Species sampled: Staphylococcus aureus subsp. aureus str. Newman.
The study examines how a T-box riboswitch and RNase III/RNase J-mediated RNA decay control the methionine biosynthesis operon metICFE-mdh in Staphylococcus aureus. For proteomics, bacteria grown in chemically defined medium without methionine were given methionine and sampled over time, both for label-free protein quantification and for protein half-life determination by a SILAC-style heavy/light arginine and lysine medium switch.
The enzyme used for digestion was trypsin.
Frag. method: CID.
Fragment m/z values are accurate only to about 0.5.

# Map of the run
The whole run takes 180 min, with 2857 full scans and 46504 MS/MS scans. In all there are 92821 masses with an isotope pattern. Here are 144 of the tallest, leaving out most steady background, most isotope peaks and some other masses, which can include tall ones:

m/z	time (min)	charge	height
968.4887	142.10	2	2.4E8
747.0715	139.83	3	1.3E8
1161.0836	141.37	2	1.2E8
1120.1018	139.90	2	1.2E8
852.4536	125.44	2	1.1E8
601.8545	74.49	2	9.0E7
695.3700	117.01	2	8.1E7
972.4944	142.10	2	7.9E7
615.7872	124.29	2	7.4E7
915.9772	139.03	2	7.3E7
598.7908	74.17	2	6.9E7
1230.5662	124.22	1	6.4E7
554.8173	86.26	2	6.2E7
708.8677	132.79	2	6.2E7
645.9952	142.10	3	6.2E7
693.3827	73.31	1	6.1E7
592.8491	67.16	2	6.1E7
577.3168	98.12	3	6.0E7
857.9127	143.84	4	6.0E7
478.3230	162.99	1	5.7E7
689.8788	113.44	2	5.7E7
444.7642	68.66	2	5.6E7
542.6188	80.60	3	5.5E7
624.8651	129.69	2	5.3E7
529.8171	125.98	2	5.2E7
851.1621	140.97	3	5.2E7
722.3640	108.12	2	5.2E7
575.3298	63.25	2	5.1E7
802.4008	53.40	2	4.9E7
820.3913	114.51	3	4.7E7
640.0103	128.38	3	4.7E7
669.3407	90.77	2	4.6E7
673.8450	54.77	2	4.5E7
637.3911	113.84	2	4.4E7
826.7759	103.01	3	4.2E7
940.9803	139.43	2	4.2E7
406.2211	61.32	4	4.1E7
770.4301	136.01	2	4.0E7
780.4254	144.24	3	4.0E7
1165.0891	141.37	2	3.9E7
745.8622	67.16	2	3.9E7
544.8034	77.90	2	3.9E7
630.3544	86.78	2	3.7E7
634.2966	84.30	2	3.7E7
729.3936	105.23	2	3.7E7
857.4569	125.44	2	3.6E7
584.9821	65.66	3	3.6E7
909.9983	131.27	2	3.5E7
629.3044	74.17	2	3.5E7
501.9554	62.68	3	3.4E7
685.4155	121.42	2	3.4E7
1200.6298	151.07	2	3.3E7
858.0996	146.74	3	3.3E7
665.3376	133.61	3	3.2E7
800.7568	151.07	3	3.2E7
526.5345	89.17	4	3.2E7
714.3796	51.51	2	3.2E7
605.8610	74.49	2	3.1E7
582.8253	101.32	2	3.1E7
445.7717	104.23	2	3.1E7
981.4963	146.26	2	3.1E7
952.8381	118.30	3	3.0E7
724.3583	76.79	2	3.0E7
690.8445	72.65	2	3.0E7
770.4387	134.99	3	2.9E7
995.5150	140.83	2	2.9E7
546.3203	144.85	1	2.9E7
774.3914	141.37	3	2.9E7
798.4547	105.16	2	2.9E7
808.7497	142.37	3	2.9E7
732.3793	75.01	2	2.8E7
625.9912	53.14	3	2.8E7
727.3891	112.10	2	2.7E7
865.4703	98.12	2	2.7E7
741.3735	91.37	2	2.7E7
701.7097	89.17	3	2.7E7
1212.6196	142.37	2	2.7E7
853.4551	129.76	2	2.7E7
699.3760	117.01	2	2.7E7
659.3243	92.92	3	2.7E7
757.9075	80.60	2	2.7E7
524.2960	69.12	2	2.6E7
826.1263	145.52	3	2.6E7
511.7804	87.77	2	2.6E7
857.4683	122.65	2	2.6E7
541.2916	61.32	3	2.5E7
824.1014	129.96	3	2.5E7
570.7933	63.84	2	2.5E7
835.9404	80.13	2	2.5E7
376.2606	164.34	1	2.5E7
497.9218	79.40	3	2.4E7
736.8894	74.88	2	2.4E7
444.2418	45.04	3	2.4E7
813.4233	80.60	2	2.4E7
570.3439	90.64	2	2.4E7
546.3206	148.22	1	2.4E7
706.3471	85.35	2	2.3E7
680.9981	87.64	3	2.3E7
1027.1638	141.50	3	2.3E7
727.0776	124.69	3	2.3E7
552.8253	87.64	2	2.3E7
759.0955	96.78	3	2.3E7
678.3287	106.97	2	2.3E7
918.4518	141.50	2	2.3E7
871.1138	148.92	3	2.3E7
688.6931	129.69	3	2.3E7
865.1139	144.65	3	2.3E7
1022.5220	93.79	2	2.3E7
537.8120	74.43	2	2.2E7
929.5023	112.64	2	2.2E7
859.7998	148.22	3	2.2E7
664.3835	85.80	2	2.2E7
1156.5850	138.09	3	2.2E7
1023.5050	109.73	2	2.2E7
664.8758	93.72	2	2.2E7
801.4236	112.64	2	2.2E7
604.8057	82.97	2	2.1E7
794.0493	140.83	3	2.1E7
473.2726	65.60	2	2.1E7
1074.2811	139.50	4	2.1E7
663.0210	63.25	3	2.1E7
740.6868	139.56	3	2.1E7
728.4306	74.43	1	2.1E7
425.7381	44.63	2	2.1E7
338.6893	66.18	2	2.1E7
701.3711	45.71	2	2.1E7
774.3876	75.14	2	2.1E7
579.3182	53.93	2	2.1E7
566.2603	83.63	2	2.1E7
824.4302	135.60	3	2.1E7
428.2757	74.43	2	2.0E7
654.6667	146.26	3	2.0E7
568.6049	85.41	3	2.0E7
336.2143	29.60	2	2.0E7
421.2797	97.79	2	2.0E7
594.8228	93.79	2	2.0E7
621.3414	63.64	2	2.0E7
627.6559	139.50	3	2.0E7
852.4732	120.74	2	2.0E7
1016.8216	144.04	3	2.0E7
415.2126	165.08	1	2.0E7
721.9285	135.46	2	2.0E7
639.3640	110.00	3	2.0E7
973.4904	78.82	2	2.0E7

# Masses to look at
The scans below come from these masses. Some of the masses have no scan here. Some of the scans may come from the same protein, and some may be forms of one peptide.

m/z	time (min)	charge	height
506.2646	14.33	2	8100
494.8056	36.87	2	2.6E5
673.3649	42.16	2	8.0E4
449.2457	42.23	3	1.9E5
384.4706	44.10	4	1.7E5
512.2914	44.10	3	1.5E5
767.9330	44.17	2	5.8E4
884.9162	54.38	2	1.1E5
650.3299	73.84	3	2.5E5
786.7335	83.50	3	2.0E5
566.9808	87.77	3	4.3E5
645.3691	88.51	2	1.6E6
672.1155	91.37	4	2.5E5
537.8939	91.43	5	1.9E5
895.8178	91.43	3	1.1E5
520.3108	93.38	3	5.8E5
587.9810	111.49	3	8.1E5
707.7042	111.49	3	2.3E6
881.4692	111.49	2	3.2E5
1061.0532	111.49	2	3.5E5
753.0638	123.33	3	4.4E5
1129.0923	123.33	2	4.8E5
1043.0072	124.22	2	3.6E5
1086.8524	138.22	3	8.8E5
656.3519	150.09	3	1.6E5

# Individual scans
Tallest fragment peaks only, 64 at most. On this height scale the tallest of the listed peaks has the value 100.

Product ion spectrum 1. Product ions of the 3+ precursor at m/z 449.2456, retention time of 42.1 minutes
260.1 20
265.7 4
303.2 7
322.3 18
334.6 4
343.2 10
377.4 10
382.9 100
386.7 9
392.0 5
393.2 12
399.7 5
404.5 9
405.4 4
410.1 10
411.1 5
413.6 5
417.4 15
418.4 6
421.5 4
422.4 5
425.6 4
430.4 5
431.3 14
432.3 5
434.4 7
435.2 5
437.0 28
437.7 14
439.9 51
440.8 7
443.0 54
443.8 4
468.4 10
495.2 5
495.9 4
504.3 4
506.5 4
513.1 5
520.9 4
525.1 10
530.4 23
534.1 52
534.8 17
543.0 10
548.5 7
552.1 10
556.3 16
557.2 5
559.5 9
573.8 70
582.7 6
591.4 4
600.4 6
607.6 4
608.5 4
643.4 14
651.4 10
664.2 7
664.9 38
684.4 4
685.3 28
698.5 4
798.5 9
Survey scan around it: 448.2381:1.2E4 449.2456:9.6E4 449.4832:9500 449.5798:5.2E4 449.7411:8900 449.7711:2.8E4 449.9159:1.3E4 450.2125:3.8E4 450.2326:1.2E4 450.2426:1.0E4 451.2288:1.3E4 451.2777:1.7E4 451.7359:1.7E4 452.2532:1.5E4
Likeliest peptide: QAPNYEIINRK - very high, 99%
Labelled peaks:
303.2 → y2
322.3 → y5++
343.2 → b6-H2O++
382.9 → y9+++
386.7 → y6++
393.2 → b4-H2O
417.4 → y3
418.4 → y3 isotope
468.4 → y7++
530.4 → y4
556.3 → b5-H2O
557.2 → b5-H2O isotope
573.8 → y9++
643.4 → y5
685.3 → b6-H2O

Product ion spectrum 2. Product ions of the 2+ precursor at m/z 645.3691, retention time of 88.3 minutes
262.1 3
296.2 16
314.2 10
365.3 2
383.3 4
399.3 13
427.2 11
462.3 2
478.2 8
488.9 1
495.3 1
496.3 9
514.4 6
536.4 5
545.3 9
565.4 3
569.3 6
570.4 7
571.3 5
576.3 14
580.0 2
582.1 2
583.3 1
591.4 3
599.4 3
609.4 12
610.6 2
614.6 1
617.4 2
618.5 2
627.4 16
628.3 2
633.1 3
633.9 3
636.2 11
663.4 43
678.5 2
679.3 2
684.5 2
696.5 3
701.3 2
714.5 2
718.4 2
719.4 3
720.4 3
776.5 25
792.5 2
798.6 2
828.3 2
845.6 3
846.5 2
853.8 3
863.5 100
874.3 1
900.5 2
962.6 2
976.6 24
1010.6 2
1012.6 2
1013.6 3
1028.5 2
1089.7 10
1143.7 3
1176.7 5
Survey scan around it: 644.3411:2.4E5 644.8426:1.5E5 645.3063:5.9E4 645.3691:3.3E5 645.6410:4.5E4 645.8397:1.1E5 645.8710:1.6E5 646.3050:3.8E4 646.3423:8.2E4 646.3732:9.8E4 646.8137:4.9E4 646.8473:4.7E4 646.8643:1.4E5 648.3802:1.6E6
Likeliest peptide: ISLISISNTVDK - very high, 99%
Labelled peaks:
262.1 → y2
296.2 → b3-H2O
314.2 → b3
399.3 → a4
427.2 → b4
462.3 → y4
496.3 → b5-H2O
514.4 → b5
536.4 → y10-H2O++
545.3 → y10++
576.3 → y5
599.4 → a6
609.4 → b6-H2O
610.6 → b6-H2O isotope
627.4 → b6
628.3 → b6 isotope
636.2 → precursor-H2O++
663.4 → y6
696.5 → b7-H2O
776.5 → y7
845.6 → y8-H2O
863.5 → y8
976.6 → y9
1010.6 → b10-H2O
1089.7 → y10
1143.7 → b11
1176.7 → y11

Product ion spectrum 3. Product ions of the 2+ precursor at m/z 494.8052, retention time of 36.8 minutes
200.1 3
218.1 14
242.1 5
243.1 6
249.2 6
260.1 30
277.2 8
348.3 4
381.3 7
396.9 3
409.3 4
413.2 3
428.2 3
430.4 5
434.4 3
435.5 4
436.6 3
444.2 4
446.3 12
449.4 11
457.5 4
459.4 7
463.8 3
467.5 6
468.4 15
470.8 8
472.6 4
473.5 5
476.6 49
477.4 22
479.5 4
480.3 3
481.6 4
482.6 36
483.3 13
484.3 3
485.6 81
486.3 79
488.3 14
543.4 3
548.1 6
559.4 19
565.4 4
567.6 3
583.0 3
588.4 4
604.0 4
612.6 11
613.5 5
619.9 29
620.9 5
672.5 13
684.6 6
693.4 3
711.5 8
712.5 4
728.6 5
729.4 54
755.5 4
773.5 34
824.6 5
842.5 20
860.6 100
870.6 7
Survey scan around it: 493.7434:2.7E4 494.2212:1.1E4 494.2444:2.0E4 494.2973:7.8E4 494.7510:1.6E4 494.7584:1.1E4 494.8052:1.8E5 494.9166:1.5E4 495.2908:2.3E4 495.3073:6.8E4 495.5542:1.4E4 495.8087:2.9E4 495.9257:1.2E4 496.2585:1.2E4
Likeliest peptide: KSTIIGEIK - very high, 99%
Labelled peaks:
260.1 → y2
428.2 → y4-H2O
430.4 → b4
446.3 → y4
485.6 → precursor-H2O++
543.4 → b5
559.4 → y5
672.5 → y6
711.5 → b7-H2O
729.4 → b7
755.5 → y7-H2O
773.5 → y7
824.6 → b8-H2O
842.5 → b8
860.6 → y8

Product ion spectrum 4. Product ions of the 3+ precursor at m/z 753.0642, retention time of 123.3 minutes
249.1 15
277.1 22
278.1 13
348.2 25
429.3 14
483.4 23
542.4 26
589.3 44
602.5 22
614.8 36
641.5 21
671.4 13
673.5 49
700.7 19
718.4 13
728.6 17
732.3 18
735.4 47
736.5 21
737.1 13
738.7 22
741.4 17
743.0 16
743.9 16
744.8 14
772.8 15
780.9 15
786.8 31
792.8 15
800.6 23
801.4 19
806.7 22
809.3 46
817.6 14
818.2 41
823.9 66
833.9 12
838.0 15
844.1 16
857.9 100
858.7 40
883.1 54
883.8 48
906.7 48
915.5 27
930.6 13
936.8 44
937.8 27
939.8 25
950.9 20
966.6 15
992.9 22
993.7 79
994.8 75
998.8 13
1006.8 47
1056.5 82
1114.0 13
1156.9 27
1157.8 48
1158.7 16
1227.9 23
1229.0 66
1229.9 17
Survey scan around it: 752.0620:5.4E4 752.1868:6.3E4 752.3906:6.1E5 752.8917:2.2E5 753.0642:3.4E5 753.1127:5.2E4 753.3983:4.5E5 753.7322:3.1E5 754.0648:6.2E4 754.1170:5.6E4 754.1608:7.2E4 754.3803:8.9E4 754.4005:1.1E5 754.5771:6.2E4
Likeliest peptide: MIIAIVQDQDSQELADQLVK - very high, 99%
Labelled peaks:
429.3 → b4
542.4 → b5
602.5 → y5
641.5 → b6
673.5 → y6
786.8 → y7
809.3 → y14++
915.5 → y8
950.9 → y17++
1006.8 → b18++
1056.5 → b19++

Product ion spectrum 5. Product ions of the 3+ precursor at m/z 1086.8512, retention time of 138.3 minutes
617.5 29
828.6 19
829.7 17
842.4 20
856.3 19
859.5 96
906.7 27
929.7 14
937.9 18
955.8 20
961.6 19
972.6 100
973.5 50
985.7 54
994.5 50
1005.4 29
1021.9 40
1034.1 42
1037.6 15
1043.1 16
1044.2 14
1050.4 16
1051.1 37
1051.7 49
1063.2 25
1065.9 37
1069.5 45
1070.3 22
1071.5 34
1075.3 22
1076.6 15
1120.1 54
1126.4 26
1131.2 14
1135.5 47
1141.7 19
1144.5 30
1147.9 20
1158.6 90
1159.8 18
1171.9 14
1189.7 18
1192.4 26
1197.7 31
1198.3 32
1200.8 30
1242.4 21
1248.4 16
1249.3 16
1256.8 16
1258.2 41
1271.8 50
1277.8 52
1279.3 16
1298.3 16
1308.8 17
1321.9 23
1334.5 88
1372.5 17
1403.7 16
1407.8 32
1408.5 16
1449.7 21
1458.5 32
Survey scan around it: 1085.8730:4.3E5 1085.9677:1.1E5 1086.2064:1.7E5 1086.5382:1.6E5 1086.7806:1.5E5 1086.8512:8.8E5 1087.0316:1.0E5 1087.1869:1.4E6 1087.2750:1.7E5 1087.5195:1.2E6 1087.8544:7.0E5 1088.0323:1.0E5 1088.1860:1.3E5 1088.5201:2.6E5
Likeliest peptide: AGNTTFLC[Carbamidomethyl]GVNDDR[Label:13C(6)15N(4)]VDEILSVINQTC[Carbamidomethyl]GNR[Label:13C(6)15N(4)] - very high, 99%
Labelled peaks:
617.5 → y5
842.4 → y7-NH3
859.5 → y7
937.9 → b17++
972.6 → y8
973.5 → y8 isotope
985.7 → b18-H2O++
994.5 → b18++
1005.4 → y17++
1051.1 → b19++
1071.5 → y9
1135.5 → b11
1158.6 → y10
1159.8 → y10 isotope
1197.7 → y21++
1200.8 → b22++
1271.8 → y11
1277.8 → y22++
1321.9 → b24++
1334.5 → y23++
1372.5 → b25++
1407.8 → y24++
1458.5 → y25++

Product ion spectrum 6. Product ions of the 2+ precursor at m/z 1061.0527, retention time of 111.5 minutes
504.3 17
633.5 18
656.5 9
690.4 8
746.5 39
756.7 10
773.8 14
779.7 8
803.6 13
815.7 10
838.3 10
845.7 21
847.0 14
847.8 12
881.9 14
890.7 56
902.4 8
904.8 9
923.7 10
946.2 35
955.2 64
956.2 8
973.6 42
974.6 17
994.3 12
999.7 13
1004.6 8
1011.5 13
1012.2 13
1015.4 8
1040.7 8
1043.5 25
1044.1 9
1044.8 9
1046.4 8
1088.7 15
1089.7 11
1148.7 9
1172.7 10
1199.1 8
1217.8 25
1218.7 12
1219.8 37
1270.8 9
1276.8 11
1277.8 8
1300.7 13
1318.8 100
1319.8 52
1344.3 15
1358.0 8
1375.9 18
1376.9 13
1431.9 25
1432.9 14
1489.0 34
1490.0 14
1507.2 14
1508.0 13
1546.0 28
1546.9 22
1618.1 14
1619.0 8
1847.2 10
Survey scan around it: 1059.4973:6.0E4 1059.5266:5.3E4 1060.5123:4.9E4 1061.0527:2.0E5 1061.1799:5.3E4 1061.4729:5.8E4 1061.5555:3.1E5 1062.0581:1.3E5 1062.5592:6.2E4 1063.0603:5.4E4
Likeliest peptide: VLESFNITEDKVIEEVEK - very high, 99%
Labelled peaks:
504.3 → y4
633.5 → y5
690.4 → b6
746.5 → y6
773.8 → y13++
803.6 → b7
845.7 → y7
890.7 → y15++
923.7 → b16++
946.2 → y16-H2O++
955.2 → y16++
973.6 → y8
974.6 → y8 isotope
1088.7 → y9
1089.7 → y9 isotope
1148.7 → b10
1217.8 → y10
1218.7 → y10 isotope
1276.8 → b11
1277.8 → b11 isotope
1318.8 → y11
1319.8 → y11 isotope
1375.9 → b12
1376.9 → b12 isotope
1431.9 → y12
1432.9 → y12 isotope
1489.0 → b13
1490.0 → b13 isotope
1546.0 → y13
1546.9 → y13 isotope
1618.1 → b14
1619.0 → b14 isotope

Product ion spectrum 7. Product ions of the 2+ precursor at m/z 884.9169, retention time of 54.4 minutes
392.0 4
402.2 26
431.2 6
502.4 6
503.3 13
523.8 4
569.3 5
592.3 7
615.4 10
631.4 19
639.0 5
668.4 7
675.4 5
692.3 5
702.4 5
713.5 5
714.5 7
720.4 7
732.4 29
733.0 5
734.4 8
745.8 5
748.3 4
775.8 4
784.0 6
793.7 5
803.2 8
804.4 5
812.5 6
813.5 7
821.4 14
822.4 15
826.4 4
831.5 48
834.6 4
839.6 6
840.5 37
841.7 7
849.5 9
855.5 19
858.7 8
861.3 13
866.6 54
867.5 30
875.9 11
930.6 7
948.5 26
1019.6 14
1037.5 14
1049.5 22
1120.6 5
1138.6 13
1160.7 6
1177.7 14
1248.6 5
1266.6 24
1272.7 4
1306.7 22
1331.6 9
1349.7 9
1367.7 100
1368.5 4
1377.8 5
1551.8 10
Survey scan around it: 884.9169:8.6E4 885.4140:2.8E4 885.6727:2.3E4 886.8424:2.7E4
Likeliest peptide: YDIAEQTSETKTPSQA - very high, 99%
Labelled peaks:
402.2 → y4
431.2 → y8++
503.3 → y5
592.3 → b5
631.4 → y6
692.3 → a6
702.4 → b6-H2O
714.5 → y7-H2O
720.4 → b6
732.4 → y7
745.8 → y14++
821.4 → b7
831.5 → b15-H2O++
840.5 → b15++
861.3 → y8
875.9 → precursor-H2O++
930.6 → y9-H2O
948.5 → y9
1019.6 → b9-H2O
1037.5 → b9
1049.5 → y10
1120.6 → b10-H2O
1138.6 → b10
1160.7 → y11-NH3
1177.7 → y11
1248.6 → b11-H2O
1266.6 → b11
1306.7 → y12
1349.7 → b12-H2O
1367.7 → b12
1377.8 → y13
1551.8 → b14

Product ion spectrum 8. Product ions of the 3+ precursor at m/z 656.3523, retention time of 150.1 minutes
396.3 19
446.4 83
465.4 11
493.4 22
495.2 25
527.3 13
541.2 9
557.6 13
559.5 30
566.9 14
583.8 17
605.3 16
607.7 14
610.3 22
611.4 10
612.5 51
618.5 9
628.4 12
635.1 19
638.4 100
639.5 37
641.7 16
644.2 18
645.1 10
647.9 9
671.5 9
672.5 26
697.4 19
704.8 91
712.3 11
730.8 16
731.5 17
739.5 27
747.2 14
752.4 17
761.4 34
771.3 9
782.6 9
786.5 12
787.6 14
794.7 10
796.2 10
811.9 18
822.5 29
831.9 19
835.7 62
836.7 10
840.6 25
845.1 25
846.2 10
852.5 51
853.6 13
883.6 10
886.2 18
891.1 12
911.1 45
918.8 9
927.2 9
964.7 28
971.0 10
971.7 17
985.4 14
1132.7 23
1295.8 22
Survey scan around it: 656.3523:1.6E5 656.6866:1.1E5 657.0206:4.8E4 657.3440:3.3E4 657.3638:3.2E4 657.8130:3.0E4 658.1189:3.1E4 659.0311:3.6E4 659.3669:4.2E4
Likeliest peptide: [Delta:H(2)C(2)]-AANIVDETYEYILTVVK - moderate, 80%
Labelled peaks:
396.3 → b4
446.4 → y4
493.4 → b9-H2O++
559.5 → y5
566.9 → b10++
610.3 → b6
611.4 → b6 isotope
672.5 → y6
704.8 → b12++
739.5 → b7
752.4 → b13-H2O++
761.4 → b13++
786.5 → y13++
811.9 → b14++
822.5 → b8-H2O
835.7 → y7
836.7 → y7 isotope
840.6 → b8
852.5 → b15-H2O++
911.1 → b16++
964.7 → y8
1132.7 → b10
1295.8 → b11

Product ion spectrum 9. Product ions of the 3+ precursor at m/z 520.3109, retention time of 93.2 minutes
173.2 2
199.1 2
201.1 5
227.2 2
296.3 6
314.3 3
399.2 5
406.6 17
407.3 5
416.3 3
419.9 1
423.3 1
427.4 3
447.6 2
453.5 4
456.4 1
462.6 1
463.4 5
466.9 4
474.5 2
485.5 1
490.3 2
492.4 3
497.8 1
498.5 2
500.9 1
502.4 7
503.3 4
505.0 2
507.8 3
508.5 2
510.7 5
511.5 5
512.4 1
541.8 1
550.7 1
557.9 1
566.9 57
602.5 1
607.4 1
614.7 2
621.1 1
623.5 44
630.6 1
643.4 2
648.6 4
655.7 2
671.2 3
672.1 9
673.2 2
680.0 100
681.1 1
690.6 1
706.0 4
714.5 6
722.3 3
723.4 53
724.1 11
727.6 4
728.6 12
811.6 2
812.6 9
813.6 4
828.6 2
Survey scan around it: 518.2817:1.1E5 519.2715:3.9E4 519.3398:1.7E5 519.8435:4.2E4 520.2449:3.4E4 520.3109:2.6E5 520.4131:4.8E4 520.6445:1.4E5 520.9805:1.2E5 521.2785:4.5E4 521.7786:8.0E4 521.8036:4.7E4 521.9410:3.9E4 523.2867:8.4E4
Against scan 2, the neutral mass is about 269.19 Da heavier. Shared peaks include scan 2's b3 and b4. Shifted by that mass, divided by the ion's charge: scan 2's y10++ to 680.0 (y12++ here).
Likeliest peptide: ISLISISNTVDKIR - very high, 99%
Labelled peaks:
201.1 → b2
296.3 → b3-H2O
314.3 → b3
416.3 → y3
427.4 → b4
466.9 → y8++
566.9 → y10++
623.5 → y11++
680.0 → y12++
723.4 → y13++

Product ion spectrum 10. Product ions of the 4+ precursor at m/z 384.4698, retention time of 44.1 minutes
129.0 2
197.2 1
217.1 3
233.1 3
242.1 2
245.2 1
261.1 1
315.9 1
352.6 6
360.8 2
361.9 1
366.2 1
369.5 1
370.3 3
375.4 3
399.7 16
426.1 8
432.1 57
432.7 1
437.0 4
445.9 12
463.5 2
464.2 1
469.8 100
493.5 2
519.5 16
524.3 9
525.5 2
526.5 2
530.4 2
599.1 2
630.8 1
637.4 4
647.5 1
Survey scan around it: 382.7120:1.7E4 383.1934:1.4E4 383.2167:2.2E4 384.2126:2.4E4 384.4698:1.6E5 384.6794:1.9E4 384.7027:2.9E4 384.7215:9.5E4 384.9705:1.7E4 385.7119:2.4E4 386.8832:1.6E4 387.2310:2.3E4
Likeliest peptide: GALPHGVASDKIIEK - very high, 99%
Labelled peaks:
242.1 → b3
399.7 → y11+++
426.1 → y12-H2O+++
432.1 → y12+++
469.8 → y13+++
599.1 → y11++

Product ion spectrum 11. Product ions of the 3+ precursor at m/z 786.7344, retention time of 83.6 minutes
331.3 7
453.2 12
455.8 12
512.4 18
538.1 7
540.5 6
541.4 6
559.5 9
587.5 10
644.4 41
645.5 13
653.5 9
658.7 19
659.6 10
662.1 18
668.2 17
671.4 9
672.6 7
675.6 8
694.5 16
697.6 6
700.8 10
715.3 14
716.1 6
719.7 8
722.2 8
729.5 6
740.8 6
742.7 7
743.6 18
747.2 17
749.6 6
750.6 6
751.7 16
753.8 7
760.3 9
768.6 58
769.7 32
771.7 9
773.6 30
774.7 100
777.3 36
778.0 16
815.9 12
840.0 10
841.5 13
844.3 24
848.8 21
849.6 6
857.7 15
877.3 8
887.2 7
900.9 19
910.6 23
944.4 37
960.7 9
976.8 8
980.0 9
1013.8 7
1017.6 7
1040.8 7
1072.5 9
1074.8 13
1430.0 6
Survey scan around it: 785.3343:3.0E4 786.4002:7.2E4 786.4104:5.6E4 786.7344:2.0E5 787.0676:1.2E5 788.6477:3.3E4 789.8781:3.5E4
Likeliest peptide: EFGHSLGHGIGLEIHEGPMLAR via the M+1 peak - very high, 99%
Labelled peaks:
453.2 → b4-H2O
455.8 → y8++
512.4 → y9++
587.5 → y5
644.4 → y6
645.5 → y6 isotope
662.1 → y12++
668.2 → b13++
671.4 → b6
675.6 → y19+++
694.5 → y20+++
743.6 → y21+++
747.2 → y14++
773.6 → y7
815.9 → y15++
844.3 → y16++
857.7 → b16++
877.3 → b17-H2O++
900.9 → y17++
910.6 → y8
944.4 → y18++
1017.6 → b10-H2O
1430.0 → b14-H2O

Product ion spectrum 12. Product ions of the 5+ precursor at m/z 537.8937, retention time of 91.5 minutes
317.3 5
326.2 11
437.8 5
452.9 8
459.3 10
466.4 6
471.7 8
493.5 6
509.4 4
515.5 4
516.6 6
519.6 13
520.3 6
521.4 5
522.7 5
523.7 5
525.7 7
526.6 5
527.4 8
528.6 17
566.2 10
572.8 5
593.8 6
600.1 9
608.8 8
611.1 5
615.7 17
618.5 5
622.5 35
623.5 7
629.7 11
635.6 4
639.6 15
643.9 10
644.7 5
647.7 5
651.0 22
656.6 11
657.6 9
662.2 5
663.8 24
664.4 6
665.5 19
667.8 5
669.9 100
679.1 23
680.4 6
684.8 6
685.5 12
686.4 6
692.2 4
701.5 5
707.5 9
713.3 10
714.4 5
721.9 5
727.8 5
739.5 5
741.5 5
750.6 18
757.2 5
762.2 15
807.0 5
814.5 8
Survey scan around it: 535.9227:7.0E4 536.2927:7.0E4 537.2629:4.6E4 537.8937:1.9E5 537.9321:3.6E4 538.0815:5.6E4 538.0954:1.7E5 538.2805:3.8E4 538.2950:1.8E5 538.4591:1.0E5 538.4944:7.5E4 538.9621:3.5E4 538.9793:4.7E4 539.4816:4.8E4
Likeliest peptide: LNHSNIGTEHLLLGLMKEPEGIAAK - very high, 99%
Labelled peaks:
459.3 → y5
471.7 → y9++
566.2 → b5
622.5 → y12++
651.0 → y18+++
656.6 → b12-H2O++
665.5 → b12++
669.9 → y19+++
679.1 → y13++
685.5 → y7
686.4 → y7 isotope
707.5 → y20+++
750.6 → b14++
814.5 → y8

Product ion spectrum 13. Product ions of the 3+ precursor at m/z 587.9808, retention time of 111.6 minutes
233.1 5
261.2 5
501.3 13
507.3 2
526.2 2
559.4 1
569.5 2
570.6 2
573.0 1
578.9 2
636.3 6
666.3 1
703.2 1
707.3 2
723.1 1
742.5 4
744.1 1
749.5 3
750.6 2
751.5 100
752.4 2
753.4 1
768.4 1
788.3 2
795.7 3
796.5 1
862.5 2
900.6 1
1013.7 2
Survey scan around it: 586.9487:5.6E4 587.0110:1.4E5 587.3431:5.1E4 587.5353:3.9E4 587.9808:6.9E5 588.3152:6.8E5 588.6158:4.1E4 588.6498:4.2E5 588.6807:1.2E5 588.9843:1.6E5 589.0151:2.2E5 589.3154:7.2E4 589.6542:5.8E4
Likeliest peptide: FLPDKAIDLIDEASSK - high, 90%
Labelled peaks:
233.1 → a2
261.2 → b2
501.3 → y14+++
636.3 → y6
742.5 → y14-H2O++
749.5 → y7
751.5 → y14++
862.5 → y8
900.6 → b8
1013.7 → b9

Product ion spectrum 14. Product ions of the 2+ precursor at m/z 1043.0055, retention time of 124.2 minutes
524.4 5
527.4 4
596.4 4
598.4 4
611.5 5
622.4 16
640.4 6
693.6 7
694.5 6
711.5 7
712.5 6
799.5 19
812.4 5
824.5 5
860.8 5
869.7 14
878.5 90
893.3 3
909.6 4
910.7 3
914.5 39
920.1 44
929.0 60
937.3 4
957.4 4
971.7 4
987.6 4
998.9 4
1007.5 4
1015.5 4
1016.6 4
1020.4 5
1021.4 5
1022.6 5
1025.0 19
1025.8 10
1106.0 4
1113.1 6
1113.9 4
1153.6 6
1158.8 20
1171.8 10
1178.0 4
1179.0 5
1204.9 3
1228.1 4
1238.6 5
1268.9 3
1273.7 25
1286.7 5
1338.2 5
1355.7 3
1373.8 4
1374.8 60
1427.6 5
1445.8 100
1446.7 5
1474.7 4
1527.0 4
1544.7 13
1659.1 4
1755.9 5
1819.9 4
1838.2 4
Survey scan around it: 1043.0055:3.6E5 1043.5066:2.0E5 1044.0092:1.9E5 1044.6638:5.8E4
Likeliest peptide: IDTPNVATDLMDSTSYITK - very high, 99%
Labelled peaks:
611.5 → y5
622.4 → b6-H2O
640.4 → b6
693.6 → b7-H2O
711.5 → b7
712.5 → y6
799.5 → y7
812.4 → b8
869.7 → y16-H2O++
878.5 → y16++
909.6 → b9-H2O
914.5 → y8
920.1 → y17-H2O++
929.0 → y17++
1022.6 → b10-H2O
1153.6 → b11-H2O
1158.8 → y10
1171.8 → b11
1273.7 → y11
1286.7 → b12
1355.7 → b13-H2O
1373.8 → b13
1374.8 → y12
1445.8 → y13
1446.7 → y13 isotope
1474.7 → b14
1527.0 → y14-H2O
1544.7 → b15-NH3 or y14
1755.9 → y16
1819.9 → b17-H2O

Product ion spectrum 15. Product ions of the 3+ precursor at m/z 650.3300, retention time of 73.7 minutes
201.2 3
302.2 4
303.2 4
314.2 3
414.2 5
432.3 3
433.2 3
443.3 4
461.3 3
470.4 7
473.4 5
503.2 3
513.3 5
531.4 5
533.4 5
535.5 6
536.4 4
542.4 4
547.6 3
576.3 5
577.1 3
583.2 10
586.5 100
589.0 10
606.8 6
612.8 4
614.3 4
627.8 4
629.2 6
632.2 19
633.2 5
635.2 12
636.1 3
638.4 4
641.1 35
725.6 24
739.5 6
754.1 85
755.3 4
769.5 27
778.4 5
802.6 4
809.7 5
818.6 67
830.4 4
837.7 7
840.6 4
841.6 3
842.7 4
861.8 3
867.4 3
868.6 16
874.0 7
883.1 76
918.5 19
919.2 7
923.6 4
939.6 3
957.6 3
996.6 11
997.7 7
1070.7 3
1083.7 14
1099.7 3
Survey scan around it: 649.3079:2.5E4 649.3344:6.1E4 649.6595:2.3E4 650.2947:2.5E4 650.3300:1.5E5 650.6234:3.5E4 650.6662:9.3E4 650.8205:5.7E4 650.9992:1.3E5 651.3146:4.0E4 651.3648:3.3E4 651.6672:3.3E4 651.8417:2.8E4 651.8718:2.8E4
Likeliest peptide: IAEEGYDPEYGARPLIR - very high, 99%
Labelled peaks:
314.2 → b3
443.3 → b4
473.4 → y8++
583.2 → y15-H2O+++
586.5 → y10++
589.0 → y15+++
725.6 → y6 or y12++
754.1 → y13++
778.4 → b7
818.6 → y14++
883.1 → y15++
918.5 → y16++

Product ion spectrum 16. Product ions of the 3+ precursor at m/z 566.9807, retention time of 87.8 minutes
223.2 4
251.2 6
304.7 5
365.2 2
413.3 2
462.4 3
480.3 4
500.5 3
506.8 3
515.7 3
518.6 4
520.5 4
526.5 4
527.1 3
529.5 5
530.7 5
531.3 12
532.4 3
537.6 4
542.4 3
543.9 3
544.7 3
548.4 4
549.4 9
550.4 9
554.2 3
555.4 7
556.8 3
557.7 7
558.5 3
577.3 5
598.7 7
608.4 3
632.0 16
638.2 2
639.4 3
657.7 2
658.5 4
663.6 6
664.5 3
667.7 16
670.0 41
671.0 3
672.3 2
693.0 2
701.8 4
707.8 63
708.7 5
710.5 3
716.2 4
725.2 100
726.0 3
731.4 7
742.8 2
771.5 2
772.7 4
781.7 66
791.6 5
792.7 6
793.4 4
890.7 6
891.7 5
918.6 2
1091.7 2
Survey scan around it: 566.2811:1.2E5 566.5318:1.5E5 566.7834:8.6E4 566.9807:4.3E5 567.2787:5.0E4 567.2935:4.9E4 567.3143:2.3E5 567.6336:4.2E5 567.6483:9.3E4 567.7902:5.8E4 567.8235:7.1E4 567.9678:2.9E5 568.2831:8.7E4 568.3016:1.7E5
Likeliest peptide: HLDAIIILSDYNRR - very high, 99%
Labelled peaks:
251.2 → b2
462.4 → y7++
550.4 → b5
608.4 → y4
632.0 → y10++
667.7 → y11++
725.2 → y12++
781.7 → y13++
1091.7 → b10

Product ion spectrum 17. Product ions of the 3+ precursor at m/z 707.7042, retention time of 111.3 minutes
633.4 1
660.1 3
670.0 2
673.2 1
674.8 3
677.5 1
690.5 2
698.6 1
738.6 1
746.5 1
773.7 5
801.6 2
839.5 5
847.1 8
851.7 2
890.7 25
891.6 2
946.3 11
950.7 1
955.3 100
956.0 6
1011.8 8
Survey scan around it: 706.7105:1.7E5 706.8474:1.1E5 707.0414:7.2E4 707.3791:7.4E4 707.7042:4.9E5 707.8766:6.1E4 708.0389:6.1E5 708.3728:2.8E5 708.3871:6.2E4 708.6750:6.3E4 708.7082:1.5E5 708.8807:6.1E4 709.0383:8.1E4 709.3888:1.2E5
Same neutral mass as scan 6, in a different charge state and at about the same time. Shared peaks include scan 6's y13++, y15++ and y16++.
Likeliest peptide: VLESFNITEDKVIEEVEK - very high, 99%
Labelled peaks:
660.1 → y11++
674.8 → y17+++
773.7 → y13++
847.1 → y14++
890.7 → y15++
946.3 → y16-H2O++
955.3 → y16++
1011.8 → y17++

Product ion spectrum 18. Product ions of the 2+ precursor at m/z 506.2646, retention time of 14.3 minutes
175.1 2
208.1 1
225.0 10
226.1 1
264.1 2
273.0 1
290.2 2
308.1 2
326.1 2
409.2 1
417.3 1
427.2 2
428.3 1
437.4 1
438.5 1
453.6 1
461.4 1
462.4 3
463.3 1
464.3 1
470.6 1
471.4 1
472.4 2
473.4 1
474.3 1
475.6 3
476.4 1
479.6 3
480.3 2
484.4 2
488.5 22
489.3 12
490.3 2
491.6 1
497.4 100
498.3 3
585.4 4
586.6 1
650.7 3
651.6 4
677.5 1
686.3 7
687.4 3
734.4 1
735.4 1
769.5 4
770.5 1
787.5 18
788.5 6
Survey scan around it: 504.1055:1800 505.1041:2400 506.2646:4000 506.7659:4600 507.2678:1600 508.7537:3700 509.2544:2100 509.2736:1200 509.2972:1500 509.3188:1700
Likeliest peptide: SHTTPNNLK - very high, 98%
Labelled peaks:
225.0 → b2
326.1 → b3
488.5 → y4
497.4 → precursor-H2O++
585.4 → y5
686.3 → y6
687.4 → y6 isotope
769.5 → y7-H2O
770.5 → y7-H2O isotope
787.5 → y7
788.5 → y7 isotope

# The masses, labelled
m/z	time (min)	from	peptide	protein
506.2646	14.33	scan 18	SHTTPNNLK	clpC
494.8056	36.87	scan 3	KSTIIGEIK	Proline dipeptidase (A0A0H3KCW8)
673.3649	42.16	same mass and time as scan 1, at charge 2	QAPNYEIINRK	Proline dipeptidase (A0A0H3KCW8)
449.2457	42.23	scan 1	QAPNYEIINRK	Proline dipeptidase (A0A0H3KCW8)
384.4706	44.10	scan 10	GALPHGVASDKIIEK	Proline dipeptidase (A0A0H3KCW8)
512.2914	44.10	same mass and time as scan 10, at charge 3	GALPHGVASDKIIEK	Proline dipeptidase (A0A0H3KCW8)
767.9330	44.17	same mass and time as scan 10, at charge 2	GALPHGVASDKIIEK	Proline dipeptidase (A0A0H3KCW8)
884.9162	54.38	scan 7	YDIAEQTSETKTPSQA	clpC
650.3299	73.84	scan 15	IAEEGYDPEYGARPLIR	clpC
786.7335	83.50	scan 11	EFGHSLGHGIGLEIHEGPMLAR via the M+1 peak	Proline dipeptidase (A0A0H3KCW8)
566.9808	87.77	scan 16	HLDAIIILSDYNRR	Proline dipeptidase (A0A0H3KCW8)
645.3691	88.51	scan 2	ISLISISNTVDK	Proline dipeptidase (A0A0H3KCW8)
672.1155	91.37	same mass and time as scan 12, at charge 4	LNHSNIGTEHLLLGLMKEPEGIAAK	clpC
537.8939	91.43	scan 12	LNHSNIGTEHLLLGLMKEPEGIAAK	clpC
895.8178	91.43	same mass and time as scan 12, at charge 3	LNHSNIGTEHLLLGLMKEPEGIAAK	clpC
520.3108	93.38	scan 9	ISLISISNTVDKIR	Proline dipeptidase (A0A0H3KCW8)
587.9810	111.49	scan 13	FLPDKAIDLIDEASSK	clpC
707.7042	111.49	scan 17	VLESFNITEDKVIEEVEK	clpC
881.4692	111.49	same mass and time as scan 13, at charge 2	FLPDKAIDLIDEASSK	clpC
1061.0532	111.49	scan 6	VLESFNITEDKVIEEVEK	clpC
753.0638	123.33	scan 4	MIIAIVQDQDSQELADQLVK	Uncharacterized protein (A0A0H3K740)
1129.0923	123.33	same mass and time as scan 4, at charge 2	MIIAIVQDQDSQELADQLVK	Uncharacterized protein (A0A0H3K740)
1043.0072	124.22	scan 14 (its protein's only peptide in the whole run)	IDTPNVATDLMDSTSYITK	capM (rests on one peptide)
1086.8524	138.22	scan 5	AGNTTFLC[Carbamidomethyl]GVNDDR[Label:13C(6)15N(4)]VDEILSVINQTC[Carbamidomethyl]GNR[Label:13C(6)15N(4)]	Uncharacterized protein (A0A0H3K740)
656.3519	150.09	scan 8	[Delta:H(2)C(2)]-AANIVDETYEYILTVVK (uncertain)	Proline dipeptidase (A0A0H3KCW8), if the peptide is right

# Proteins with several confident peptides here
- Scans 1, 2, 3, 9, 10, 11 and 16: 7 peptides of Proline dipeptidase (NWMN_1434, A0A0H3KCW8). These scans cover residues 15-28, 62-80, 111-124, 190-204 and 279-300 of its 353 residues. Scan 8 may belong here too.
- Scans 4 and 5: 2 peptides of Uncharacterized protein (NWMN_0447, A0A0H3K740). These scans cover residues 3-22 and 39-67 of its 109 residues.
- Scans 6, 7, 12, 13, 15, 17 and 18: 6 peptides of ATP-dependent Clp protease ATP-binding subunit ClpC (clpC, Q99W78). These scans cover residues 24-66, 386-401, 406-414, 751-767 and 803-818 of its 818 residues.